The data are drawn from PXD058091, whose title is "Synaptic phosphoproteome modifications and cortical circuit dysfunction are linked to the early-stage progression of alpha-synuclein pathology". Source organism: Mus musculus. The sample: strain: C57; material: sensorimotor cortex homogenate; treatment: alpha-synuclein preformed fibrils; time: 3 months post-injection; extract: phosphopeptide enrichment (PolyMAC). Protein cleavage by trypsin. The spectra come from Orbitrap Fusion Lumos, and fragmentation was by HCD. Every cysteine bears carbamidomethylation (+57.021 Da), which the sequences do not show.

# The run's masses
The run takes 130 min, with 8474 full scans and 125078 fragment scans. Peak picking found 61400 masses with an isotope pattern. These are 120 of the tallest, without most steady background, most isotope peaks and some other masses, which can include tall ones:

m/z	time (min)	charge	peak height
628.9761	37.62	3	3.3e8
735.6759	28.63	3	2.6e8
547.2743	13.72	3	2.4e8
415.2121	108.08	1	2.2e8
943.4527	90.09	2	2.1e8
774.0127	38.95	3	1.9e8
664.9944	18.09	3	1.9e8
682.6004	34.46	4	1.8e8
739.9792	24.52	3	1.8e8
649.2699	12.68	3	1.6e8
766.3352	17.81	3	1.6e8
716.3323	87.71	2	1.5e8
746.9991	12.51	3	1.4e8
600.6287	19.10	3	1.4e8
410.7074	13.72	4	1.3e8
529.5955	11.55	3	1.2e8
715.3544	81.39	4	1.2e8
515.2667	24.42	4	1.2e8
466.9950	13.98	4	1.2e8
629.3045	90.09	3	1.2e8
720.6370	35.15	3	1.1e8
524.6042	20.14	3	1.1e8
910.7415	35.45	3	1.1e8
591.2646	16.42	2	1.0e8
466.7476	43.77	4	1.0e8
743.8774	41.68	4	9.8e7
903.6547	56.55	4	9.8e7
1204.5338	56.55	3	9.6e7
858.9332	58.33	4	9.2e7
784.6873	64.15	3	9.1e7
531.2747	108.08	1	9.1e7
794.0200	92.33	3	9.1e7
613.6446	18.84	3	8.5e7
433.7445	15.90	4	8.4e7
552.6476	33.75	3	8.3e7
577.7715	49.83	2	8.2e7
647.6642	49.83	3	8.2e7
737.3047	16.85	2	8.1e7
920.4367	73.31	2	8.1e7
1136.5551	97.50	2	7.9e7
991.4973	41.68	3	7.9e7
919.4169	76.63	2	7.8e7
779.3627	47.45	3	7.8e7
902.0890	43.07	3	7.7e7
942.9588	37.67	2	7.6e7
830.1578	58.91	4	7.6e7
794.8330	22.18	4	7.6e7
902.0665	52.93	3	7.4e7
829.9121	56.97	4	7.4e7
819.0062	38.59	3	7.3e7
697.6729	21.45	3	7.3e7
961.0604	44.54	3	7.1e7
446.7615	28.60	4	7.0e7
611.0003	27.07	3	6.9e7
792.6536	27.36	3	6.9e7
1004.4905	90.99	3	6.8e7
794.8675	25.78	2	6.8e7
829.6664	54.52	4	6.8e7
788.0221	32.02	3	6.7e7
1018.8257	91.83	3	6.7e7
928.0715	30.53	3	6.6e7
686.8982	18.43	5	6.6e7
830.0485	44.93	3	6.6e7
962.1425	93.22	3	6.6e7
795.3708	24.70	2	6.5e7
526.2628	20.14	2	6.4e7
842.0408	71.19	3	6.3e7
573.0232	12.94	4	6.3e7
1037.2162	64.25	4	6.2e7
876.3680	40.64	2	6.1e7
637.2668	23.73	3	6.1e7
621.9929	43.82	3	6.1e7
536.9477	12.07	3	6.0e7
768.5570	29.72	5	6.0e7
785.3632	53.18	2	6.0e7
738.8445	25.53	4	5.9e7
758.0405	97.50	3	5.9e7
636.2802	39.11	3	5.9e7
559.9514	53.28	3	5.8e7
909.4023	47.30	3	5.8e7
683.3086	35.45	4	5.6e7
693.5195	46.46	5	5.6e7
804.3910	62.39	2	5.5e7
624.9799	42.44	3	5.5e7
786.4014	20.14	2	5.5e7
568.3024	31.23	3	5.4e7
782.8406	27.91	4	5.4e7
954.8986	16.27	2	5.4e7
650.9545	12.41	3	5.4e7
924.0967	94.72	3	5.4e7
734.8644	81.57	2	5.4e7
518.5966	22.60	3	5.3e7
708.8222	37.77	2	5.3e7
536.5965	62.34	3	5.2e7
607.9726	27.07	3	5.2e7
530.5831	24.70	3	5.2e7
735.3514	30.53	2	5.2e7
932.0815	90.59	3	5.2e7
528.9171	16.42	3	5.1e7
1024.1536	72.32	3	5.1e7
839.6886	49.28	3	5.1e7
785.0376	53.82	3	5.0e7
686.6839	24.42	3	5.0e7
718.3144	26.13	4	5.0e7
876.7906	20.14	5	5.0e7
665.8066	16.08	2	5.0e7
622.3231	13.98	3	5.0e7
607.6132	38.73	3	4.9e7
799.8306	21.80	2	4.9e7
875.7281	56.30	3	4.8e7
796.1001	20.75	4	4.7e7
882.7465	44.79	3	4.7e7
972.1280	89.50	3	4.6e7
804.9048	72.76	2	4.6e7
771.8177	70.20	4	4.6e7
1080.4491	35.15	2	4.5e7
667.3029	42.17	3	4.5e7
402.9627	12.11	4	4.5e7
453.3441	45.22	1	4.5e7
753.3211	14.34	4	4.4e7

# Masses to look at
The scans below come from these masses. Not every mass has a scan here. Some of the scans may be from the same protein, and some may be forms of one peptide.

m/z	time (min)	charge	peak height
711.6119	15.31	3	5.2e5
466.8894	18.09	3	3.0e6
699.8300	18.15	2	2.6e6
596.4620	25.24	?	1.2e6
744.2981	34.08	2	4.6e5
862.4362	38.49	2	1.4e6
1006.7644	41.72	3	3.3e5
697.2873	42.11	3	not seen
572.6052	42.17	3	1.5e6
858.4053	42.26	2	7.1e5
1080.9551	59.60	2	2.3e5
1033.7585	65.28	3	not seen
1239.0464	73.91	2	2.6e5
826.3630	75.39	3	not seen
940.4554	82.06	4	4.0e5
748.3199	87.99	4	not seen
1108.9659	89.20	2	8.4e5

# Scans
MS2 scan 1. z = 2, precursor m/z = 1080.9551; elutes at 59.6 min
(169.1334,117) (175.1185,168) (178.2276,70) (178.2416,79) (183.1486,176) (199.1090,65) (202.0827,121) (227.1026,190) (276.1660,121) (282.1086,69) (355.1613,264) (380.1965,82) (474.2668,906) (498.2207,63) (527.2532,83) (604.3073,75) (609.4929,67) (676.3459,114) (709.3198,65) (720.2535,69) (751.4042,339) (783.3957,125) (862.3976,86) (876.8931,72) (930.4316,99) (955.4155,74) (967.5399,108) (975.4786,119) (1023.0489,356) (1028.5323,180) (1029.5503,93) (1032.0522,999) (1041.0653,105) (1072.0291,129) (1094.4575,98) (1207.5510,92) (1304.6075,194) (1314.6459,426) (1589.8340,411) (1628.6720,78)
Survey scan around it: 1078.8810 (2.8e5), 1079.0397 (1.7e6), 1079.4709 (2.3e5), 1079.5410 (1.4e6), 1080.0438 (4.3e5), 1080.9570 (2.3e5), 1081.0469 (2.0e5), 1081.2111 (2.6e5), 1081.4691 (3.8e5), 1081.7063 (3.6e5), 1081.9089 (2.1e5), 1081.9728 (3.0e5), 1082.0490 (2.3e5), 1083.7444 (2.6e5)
Fragment annotation: 175.1185 y1+ | 604.3073 y5+ | 862.3976 y7+ | 975.4786 y8+ | 1314.6459 y11+ | 202.0827 b2+
What it could be:
1. NSGY(+79.97)DTEPEIIEETNVDR [0.65]
2. NSGYDT(+79.97)EPEIIEETNVDR [0.20]
These differ only in where the modification sits.

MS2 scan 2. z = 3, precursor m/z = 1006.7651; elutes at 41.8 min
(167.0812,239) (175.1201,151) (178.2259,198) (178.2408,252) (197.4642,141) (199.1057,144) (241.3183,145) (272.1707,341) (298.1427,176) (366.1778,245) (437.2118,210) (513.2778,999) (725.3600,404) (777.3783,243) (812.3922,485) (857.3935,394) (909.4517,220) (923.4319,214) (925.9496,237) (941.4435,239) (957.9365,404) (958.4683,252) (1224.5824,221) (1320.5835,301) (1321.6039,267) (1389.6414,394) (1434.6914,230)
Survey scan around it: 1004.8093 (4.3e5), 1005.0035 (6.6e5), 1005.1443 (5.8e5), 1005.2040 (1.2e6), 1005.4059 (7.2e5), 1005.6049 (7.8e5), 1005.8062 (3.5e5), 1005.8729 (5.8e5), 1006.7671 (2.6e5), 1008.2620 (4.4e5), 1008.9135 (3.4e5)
Fragment annotation: 175.1201 y1+ | 272.1707 y2+ | 513.2778 y5+ | 725.3600 y7+ | 812.3922 y8+ | 941.4435 y9+ | 199.1057 b2+ | 857.3935 b8+ | 923.4319 y9-H2O+ | 1389.6414 y14-H3PO4+ | 1320.5835 b13-H3PO4+ | 298.1427 int EAP
What it could be:
1. TPSKDQEAPS(+79.97)PEALPS(+79.97)PGQESPDGPSPR [0.90]

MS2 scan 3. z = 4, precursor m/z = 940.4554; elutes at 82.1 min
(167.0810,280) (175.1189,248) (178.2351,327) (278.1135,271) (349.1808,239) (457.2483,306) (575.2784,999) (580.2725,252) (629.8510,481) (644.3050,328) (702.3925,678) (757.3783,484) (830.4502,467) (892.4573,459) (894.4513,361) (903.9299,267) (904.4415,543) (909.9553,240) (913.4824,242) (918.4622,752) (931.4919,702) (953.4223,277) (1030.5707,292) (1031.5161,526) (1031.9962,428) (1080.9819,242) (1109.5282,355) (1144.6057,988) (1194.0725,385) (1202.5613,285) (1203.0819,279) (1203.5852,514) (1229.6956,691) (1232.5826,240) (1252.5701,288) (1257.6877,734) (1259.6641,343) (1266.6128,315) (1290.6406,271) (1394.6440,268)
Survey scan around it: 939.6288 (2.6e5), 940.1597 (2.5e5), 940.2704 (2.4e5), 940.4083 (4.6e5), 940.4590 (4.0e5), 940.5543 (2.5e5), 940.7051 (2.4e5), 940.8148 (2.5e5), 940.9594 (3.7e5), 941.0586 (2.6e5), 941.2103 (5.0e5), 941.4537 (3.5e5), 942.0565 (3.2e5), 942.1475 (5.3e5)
Fragment annotation: 175.1189 y1+ | 349.1808 y3+ | 575.2784 y5+ | 702.3925 b6+ | 830.4502 b7+ | 931.4919 b8+ | 1030.5707 b9+ | 1144.6057 b10+ | 1257.6877 b11+ | 644.3050 y6-H3PO4+ | 757.3783 y7-H3PO4+ | 894.4513 y8-H3PO4+ | 1109.5282 y10-H3PO4+ | 1394.6440 y13-H3PO4+ | 903.9299 y17-H3PO4++ | 1202.5613 y24-H3PO4++ | 913.4824 b8-H2O+ | 457.2483 b8-H2O++ | 1229.6956 a11+
What it could be:
1. RLFLGDQTVNLPTSGPGTPDSIEGVSQHLS(+79.97)PESSR [0.90]

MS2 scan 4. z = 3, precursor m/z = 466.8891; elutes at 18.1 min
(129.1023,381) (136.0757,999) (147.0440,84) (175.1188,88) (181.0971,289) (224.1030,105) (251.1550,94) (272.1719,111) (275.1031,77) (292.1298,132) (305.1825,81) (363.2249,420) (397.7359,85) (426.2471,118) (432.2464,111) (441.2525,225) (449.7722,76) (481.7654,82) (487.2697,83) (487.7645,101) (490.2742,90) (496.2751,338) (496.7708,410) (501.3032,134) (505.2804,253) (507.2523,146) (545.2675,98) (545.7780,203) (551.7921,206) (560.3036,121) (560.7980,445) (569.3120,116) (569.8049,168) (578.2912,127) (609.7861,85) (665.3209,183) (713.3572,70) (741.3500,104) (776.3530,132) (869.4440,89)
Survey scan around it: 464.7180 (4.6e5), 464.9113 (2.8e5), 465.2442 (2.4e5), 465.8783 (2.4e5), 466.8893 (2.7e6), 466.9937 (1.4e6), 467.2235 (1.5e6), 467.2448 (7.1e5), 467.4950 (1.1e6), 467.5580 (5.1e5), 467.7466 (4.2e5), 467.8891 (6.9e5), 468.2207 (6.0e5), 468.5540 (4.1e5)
Fragment annotation: 175.1188 y1+ | 272.1719 y2+ | 363.2249 y6++ | 292.1298 b2+ | 397.7359 y7-H3PO4++ | 441.2525 y8-H3PO4++ | 505.2804 y9-H3PO4++ | 545.2675 y9-H2O++ | 569.3120 y10-H3PO4++ | 609.7861 y10-NH3++ | 275.1031 b2-NH3+ | 136.0757 imm(Y)
What it could be:
1. YQQSS(+79.97)PSRLPR [0.90]

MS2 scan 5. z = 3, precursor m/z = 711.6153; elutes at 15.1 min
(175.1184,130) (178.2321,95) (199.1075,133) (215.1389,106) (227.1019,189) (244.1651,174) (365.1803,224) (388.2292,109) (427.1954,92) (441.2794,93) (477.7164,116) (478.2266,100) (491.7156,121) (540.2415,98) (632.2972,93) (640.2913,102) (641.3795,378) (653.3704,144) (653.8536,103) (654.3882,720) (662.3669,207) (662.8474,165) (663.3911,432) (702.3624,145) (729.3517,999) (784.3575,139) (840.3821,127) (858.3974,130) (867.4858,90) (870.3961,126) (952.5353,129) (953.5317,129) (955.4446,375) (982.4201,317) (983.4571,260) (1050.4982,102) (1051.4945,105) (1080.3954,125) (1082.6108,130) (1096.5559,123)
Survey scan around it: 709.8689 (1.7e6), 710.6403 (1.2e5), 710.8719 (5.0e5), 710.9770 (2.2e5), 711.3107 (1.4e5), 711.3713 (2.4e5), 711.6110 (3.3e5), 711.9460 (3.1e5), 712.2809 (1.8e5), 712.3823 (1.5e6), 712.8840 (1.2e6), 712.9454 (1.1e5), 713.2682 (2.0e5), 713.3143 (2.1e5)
Fragment annotation: 175.1184 y1+ | 388.2292 y3+ | 632.2972 y5+ | 729.3517 y6+ | 365.1803 y6++ | 858.3974 y7+ | 955.4446 y8+ | 478.2266 y8++ | 840.3821 y7-H2O+ | 784.3575 b7-H3PO4+ | 1080.3954 b9-H3PO4+
What it could be:
1. RKAEDS(+79.97)DS(+79.97)EPEPEDNVR [0.90]

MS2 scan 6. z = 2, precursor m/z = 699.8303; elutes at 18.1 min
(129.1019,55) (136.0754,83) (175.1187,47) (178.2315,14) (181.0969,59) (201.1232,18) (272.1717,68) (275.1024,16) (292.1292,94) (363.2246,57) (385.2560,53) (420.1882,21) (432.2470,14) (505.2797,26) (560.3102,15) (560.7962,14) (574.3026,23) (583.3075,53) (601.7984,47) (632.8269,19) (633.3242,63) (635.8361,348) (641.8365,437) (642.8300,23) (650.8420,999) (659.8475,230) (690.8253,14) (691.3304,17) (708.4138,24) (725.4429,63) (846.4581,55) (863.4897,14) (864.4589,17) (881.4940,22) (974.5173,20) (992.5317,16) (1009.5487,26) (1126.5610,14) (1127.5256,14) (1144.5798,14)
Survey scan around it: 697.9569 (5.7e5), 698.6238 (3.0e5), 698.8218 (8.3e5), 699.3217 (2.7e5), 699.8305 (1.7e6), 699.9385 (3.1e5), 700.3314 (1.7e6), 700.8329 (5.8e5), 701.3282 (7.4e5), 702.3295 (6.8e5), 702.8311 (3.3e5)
Same neutral mass as scan 4, in a different charge state and at about the same time. Shared peaks include scan 4's b2+, y1+, y2+ and y6++.
Fragment annotation: 175.1187 y1+ | 272.1717 y2+ | 385.2560 y3+ | 725.4429 y6+ | 363.2246 y6++ | 292.1292 b2+ | 420.1882 b3+ | 708.4138 y6-NH3+ | 881.4940 y8-H3PO4+ | 1009.5487 y9-H3PO4+ | 505.2797 y9-H3PO4++ | 275.1024 b2-NH3+ | 1126.5610 b10-H3PO4+ | 650.8420 prec-H3PO4++ | 690.8253 prec-H2O++ | 136.0754 imm(Y) | 691.3304 prec-H2O++ isotope
What it could be:
1. YQQSS(+79.97)PSRLPR [0.85]
2. YQQS(+79.97)SPSRLPR [0.15]
These differ only in where the modification sits.

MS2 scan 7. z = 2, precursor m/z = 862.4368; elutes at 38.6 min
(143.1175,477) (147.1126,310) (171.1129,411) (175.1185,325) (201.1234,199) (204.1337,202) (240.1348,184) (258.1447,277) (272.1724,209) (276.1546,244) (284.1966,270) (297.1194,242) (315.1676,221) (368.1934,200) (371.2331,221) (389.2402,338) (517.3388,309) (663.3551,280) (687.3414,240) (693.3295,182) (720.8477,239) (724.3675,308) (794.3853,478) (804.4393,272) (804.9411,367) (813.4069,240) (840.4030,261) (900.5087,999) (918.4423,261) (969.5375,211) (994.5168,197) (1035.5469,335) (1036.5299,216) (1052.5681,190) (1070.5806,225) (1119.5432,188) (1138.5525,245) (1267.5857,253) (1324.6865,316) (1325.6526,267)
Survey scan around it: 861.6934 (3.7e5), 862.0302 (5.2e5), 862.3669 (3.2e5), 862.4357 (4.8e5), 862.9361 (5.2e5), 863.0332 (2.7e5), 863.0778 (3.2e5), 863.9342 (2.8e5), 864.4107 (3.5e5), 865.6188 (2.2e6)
Fragment annotation: 147.1126 y1+ | 276.1546 y2+ | 389.2402 y3+ | 517.3388 y4+ | 900.5087 y8+ | 720.8477 y13++ | 171.1129 b2+ | 284.1966 b3+ | 371.2331 b4+ | 258.1447 y2-H2O+ | 969.5375 y9-H3PO4+ | 1070.5806 y10-H3PO4+ | 143.1175 a2+
What it could be:
1. GLLSGQTS(+79.97)PTNAKLEK [0.95]

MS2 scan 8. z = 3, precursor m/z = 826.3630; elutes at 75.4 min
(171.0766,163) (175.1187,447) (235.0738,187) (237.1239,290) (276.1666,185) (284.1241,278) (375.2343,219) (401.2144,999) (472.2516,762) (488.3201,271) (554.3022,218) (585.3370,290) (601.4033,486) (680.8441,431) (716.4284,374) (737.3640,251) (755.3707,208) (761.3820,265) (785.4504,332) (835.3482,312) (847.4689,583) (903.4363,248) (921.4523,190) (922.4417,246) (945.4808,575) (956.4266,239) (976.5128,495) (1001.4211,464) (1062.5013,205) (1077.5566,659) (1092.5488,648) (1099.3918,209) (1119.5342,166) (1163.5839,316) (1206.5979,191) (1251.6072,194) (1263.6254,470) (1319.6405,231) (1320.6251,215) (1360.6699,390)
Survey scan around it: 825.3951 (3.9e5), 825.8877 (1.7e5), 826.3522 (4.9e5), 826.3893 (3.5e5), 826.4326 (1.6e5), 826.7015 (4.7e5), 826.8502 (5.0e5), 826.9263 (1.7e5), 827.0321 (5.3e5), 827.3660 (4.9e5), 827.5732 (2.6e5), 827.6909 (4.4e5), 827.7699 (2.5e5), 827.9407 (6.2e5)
Fragment annotation: 175.1187 y1+ | 276.1666 y2+ | 375.2343 y3+ | 488.3201 y4+ | 601.4033 y5+ | 716.4284 y6+ | 847.4689 y7+ | 976.5128 y8+ | 1077.5566 y9+ | 1206.5979 y10+ | 1263.6254 y11+ | 1360.6699 y12+ | 680.8441 y12++ | 554.3022 b5-H3PO4+ | 835.3482 b7-H3PO4+ | 1099.3918 b9-H2O+ | 284.1241 int PGE
What it could be:
1. SRQS(+79.97)LNS(+79.97)PSPGETEMDLLVTR [0.40]
2. S(+79.97)RQSLNS(+79.97)PSPGETEMDLLVTR [0.30]
3. SRQS(+79.97)LNSPS(+79.97)PGETEMDLLVTR [0.10]
4. S(+79.97)RQSLNSPS(+79.97)PGETEMDLLVTR [0.10]
These differ only in where the modification sits.

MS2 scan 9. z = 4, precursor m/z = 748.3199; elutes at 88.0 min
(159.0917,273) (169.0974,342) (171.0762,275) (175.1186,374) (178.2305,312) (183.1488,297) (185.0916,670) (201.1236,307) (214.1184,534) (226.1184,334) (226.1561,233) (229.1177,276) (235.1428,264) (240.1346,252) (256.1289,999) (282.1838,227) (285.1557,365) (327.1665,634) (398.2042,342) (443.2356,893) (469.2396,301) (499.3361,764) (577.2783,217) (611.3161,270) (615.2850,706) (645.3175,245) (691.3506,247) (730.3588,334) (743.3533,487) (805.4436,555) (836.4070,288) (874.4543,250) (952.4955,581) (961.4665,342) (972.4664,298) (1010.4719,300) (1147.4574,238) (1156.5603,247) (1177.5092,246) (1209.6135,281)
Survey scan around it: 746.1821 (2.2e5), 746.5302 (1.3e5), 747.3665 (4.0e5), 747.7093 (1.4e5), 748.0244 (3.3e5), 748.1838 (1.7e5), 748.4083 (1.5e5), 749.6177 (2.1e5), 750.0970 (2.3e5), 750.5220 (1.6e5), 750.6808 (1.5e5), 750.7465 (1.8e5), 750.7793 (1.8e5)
Fragment annotation: 499.3361 y4+ | 874.4543 y7+ | 961.4665 y8+ | 1209.6135 y10+ | 185.0916 b2+ | 256.1289 b3+ | 327.1665 b4+ | 398.2042 b5+ | 469.2396 b6+ | 611.3161 b8+ | 214.1184 int AAA | 285.1557 int AAAA | 159.0917 imm(W)
What it could be:
1. (+42.01)-AAAAAAAAAAGDSDS(+79.97)WDADTFSMEDPVRK [0.45]
2. (+42.01)-AAAAAAAAAAGDS(+79.97)DSWDADTFSMEDPVRK [0.35]
3. something else [0.20]
These differ only in where the modification sits.

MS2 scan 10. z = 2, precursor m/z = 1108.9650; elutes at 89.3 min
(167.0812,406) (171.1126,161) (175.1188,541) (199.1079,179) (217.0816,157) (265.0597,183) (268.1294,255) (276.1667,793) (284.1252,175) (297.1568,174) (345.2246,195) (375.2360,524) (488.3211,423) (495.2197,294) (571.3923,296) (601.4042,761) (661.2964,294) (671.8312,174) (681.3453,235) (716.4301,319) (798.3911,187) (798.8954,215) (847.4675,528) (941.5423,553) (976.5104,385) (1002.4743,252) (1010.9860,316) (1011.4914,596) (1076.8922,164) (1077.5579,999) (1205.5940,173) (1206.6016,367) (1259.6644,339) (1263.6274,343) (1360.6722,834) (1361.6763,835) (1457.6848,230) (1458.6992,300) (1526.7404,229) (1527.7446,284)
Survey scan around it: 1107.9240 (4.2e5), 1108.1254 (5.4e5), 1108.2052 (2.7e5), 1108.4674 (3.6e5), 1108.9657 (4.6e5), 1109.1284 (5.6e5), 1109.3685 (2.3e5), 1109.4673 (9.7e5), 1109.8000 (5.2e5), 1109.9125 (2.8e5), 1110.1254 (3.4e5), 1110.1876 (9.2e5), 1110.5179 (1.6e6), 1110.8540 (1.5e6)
Fragment annotation: 175.1188 y1+ | 276.1667 y2+ | 375.2360 y3+ | 488.3211 y4+ | 601.4042 y5+ | 716.4301 y6+ | 847.4675 y7+ | 976.5104 y8+ | 1077.5579 y9+ | 1206.6016 y10+ | 1263.6274 y11+ | 1360.6722 y12+ | 671.8312 y12-H2O++ | 1526.7404 y14-H3PO4+ | 495.2197 b5-H3PO4+ | 265.0597 int S(+79.97)P | 284.1252 int PGE | 1361.6763 y12+ isotope | 1527.7446 y14-H3PO4+ isotope
What it could be:
1. (-17.03)-QSLNS(+79.97)PS(+79.97)PGETEMDLLVTR [0.80]
2. (-17.03)-QS(+79.97)LNSPS(+79.97)PGETEMDLLVTR [0.15]
These differ only in where the modification sits.

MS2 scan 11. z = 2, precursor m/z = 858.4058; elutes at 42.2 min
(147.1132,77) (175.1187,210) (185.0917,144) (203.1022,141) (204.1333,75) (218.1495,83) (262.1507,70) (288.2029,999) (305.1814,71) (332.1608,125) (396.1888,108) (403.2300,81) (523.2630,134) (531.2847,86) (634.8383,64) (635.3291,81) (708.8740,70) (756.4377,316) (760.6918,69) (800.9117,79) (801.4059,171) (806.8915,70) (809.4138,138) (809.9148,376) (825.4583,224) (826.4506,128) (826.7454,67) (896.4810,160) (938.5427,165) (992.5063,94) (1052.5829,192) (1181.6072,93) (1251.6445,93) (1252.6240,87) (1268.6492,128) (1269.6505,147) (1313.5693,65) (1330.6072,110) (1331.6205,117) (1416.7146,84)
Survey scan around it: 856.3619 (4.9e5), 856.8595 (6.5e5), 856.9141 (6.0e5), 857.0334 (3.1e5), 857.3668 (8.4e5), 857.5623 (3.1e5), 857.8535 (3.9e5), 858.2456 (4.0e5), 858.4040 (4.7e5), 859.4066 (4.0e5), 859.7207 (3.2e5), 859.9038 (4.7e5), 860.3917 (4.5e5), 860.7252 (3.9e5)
Fragment annotation: 175.1187 y1+ | 288.2029 y2+ | 403.2300 y3+ | 531.2847 y4+ | 756.4377 y6+ | 203.1022 b2+ | 1313.5693 b11+ | 825.4583 y7-H3PO4+ | 938.5427 y8-H3PO4+ | 1052.5829 y9-H3PO4+ | 1268.6492 y11-H3PO4+ | 634.8383 y11-H3PO4++ | 185.0917 b2-H2O+ | 332.1608 b3-H2O+ | 809.4138 prec-H3PO4++ | 1269.6505 y11-H3PO4+ isotope
What it could be:
1. TTFSENLS(+79.97)PKQDIR [0.99]

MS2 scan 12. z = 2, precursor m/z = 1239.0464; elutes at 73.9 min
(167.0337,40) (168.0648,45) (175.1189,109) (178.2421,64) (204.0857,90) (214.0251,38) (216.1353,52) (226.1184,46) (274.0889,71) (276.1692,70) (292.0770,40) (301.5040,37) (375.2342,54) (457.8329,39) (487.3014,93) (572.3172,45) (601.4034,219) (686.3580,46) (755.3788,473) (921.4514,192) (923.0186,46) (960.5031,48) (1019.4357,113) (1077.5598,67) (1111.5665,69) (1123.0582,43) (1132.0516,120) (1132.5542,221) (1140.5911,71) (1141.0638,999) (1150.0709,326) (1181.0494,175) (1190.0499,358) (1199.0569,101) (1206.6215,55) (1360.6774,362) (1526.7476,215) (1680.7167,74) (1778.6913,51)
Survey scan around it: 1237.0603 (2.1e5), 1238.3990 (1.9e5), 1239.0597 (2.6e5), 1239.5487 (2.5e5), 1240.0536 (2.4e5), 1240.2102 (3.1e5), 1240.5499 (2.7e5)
Fragment annotation: 175.1189 y1+ | 276.1692 y2+ | 375.2342 y3+ | 601.4034 y5+ | 1077.5598 y9+ | 1360.6774 y12+ | 572.3172 b5+ | 686.3580 b6+ | 1526.7476 y14-H3PO4+ | 755.3788 b7-H3PO4+ | 1019.4357 b9-H3PO4+ | 1778.6913 b16-H3PO4+ | 1190.0499 prec-H3PO4++
What it could be:
1. SRQSLNS(+79.97)PS(+79.97)PGETEMDLLVTR [0.99]

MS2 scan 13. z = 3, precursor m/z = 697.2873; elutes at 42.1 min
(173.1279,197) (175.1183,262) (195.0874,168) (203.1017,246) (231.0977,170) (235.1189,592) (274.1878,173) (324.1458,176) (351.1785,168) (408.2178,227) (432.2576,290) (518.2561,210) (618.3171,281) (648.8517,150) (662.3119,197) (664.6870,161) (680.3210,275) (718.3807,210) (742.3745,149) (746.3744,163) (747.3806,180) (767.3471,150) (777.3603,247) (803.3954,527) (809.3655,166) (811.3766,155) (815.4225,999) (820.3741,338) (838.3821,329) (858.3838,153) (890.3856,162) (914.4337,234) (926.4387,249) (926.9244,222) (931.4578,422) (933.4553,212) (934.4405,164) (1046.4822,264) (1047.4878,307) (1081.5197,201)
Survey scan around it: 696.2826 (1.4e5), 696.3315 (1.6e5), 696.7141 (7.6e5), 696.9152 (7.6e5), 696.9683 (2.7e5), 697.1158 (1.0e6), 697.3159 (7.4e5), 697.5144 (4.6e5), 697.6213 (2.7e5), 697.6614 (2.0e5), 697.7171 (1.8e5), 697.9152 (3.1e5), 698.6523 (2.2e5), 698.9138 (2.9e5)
Fragment annotation: 175.1183 y1+ | 274.1878 y2+ | 518.2561 y4+ | 718.3807 y6+ | 815.4225 y7+ | 408.2178 y7++ | 195.0874 b2+ | 351.1785 y6-NH3++
What it could be:
1. GHS(+79.97)ETSTLS(+79.97)SQPSIDEVR [0.15]
2. GHSETS(+79.97)TLS(+79.97)SQPSIDEVR [0.10]
3. GHSET(+79.97)STLS(+79.97)SQPSIDEVR [0.05]
4. GHSETSTLS(+79.97)S(+79.97)QPSIDEVR [0.05]
5. something else [0.65]
These differ only in where the modification sits.

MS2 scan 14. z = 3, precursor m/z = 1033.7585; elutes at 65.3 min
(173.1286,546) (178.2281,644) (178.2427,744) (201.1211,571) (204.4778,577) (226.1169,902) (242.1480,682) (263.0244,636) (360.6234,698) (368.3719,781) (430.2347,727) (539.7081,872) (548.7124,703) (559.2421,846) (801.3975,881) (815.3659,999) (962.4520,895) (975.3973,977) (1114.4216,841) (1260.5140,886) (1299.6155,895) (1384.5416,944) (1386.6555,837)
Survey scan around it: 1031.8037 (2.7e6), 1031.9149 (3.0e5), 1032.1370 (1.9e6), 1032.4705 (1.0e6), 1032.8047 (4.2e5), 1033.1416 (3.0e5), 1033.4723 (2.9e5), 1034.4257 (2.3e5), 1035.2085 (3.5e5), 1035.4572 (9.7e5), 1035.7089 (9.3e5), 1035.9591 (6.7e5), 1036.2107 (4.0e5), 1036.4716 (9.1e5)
Fragment annotation: 559.2421 y4+ | 815.3659 y7+ | 975.3973 y8+ | 1260.5140 y11+ | 548.7124 b9++ | 539.7081 b9-H2O++
What it could be:
1. HNS(+79.97)FDTVNTALVEDSEGLDCAGQHCSR [0.30]
2. HNSFDT(+79.97)VNTALVEDSEGLDCAGQHCSR [0.15]
3. HNSFDTVNT(+79.97)ALVEDSEGLDCAGQHCSR [0.05]
4. something else [0.50]
These differ only in where the modification sits.

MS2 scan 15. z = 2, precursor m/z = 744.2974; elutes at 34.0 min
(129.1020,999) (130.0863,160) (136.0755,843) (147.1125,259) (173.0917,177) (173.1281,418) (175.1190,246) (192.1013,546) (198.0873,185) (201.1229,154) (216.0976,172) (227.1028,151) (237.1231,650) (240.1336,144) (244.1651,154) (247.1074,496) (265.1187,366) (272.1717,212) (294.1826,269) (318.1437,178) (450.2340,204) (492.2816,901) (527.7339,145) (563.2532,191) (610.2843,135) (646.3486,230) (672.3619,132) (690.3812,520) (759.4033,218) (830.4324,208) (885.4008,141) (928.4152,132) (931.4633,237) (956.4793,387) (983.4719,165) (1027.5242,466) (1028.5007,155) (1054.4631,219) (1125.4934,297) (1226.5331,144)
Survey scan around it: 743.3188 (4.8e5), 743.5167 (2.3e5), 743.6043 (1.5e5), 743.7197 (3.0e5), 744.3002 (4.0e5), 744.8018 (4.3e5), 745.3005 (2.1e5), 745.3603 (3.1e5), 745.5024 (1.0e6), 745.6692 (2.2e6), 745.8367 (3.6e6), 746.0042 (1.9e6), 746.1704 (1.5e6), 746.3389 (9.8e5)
Fragment annotation: 147.1125 y1+ | 294.1826 y2+ | 492.2816 y4+ | 690.3812 y6+ | 928.4152 y8+ | 265.1187 b2+ | 129.1020 y1-H2O+ | 130.0863 y1-NH3+ | 759.4033 y7-H3PO4+ | 830.4324 y8-H3PO4+ | 1054.4631 y10-H3PO4+ | 527.7339 y10-H3PO4++ | 1125.4934 y11-H3PO4+ | 563.2532 y11-H3PO4++ | 1226.5331 y12-H3PO4+ | 247.1074 b2-H2O+ | 318.1437 b3-H2O+ | 237.1231 a2+ | 173.0917 int TA | 136.0755 imm(Y)
What it could be:
1. YTAGS(+79.97)AS(+79.97)PTPTFK [0.98]

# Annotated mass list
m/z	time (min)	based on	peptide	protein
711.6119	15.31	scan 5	RKAEDS(+79.97)DS(+79.97)EPEPEDNVR	Xrn2
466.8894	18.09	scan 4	YQQSS(+79.97)PSRLPR	RIKEN cDNA D430041D05 gene (A0A2R8VKG2)
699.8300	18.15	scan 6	YQQSS(+79.97)PSRLPR (site uncertain)	RIKEN cDNA D430041D05 gene (A0A2R8VKG2)
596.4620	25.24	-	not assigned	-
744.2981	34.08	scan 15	YTAGS(+79.97)AS(+79.97)PTPTFK	Bltp1
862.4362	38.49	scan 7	GLLSGQTS(+79.97)PTNAKLEK	Borcs5
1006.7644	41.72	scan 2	TPSKDQEAPS(+79.97)PEALPS(+79.97)PGQESPDGPSPR	Speg
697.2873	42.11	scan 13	GHS(+79.97)ETSTLS(+79.97)SQPSIDEVR (only a guess)	RIKEN cDNA D430041D05 gene (A0A2R8VKG2), if the peptide is right
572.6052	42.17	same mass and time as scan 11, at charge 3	TTFSENLS(+79.97)PKQDIR	Bltp1
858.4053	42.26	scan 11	TTFSENLS(+79.97)PKQDIR	Bltp1
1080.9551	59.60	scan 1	NSGY(+79.97)DTEPEIIEETNVDR (site uncertain)	RIKEN cDNA D430041D05 gene (A0A2R8VKG2)
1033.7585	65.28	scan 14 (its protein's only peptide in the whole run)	HNS(+79.97)FDTVNTALVEDSEGLDCAGQHCSR (only a guess)	Abtb3, if the peptide is right (rests on one peptide)
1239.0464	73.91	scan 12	SRQSLNS(+79.97)PS(+79.97)PGETEMDLLVTR	RIKEN cDNA D430041D05 gene (A0A2R8VKG2)
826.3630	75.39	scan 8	SRQS(+79.97)LNS(+79.97)PSPGETEMDLLVTR (site uncertain)	RIKEN cDNA D430041D05 gene (A0A2R8VKG2)
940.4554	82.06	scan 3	RLFLGDQTVNLPTSGPGTPDSIEGVSQHLS(+79.97)PESSR	Bltp1
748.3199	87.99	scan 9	(+42.01)-AAAAAAAAAAGDSDS(+79.97)WDADTFSMEDPVRK (site uncertain)	Eif3j1 (or a close relative)
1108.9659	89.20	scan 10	(-17.03)-QSLNS(+79.97)PS(+79.97)PGETEMDLLVTR (site uncertain)	RIKEN cDNA D430041D05 gene (A0A2R8VKG2)

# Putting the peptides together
- Scans 1, 4, 6, 8, 10 and 12: 4 peptides of RIKEN cDNA D430041D05 gene (D430041D05Rik, A0A2R8VKG2). These scans cover residues 1723-1743, 1752-1769 and 2021-2031 of its 2099 residues. Scan 13 may belong here too.
- Scans 3, 11 and 15: 3 peptides of Bridge-like lipid transfer protein family member 1 (Bltp1, A2AAE1). These scans cover residues 1674-1687, 2597-2609 and 4279-4313 of its 5005 residues.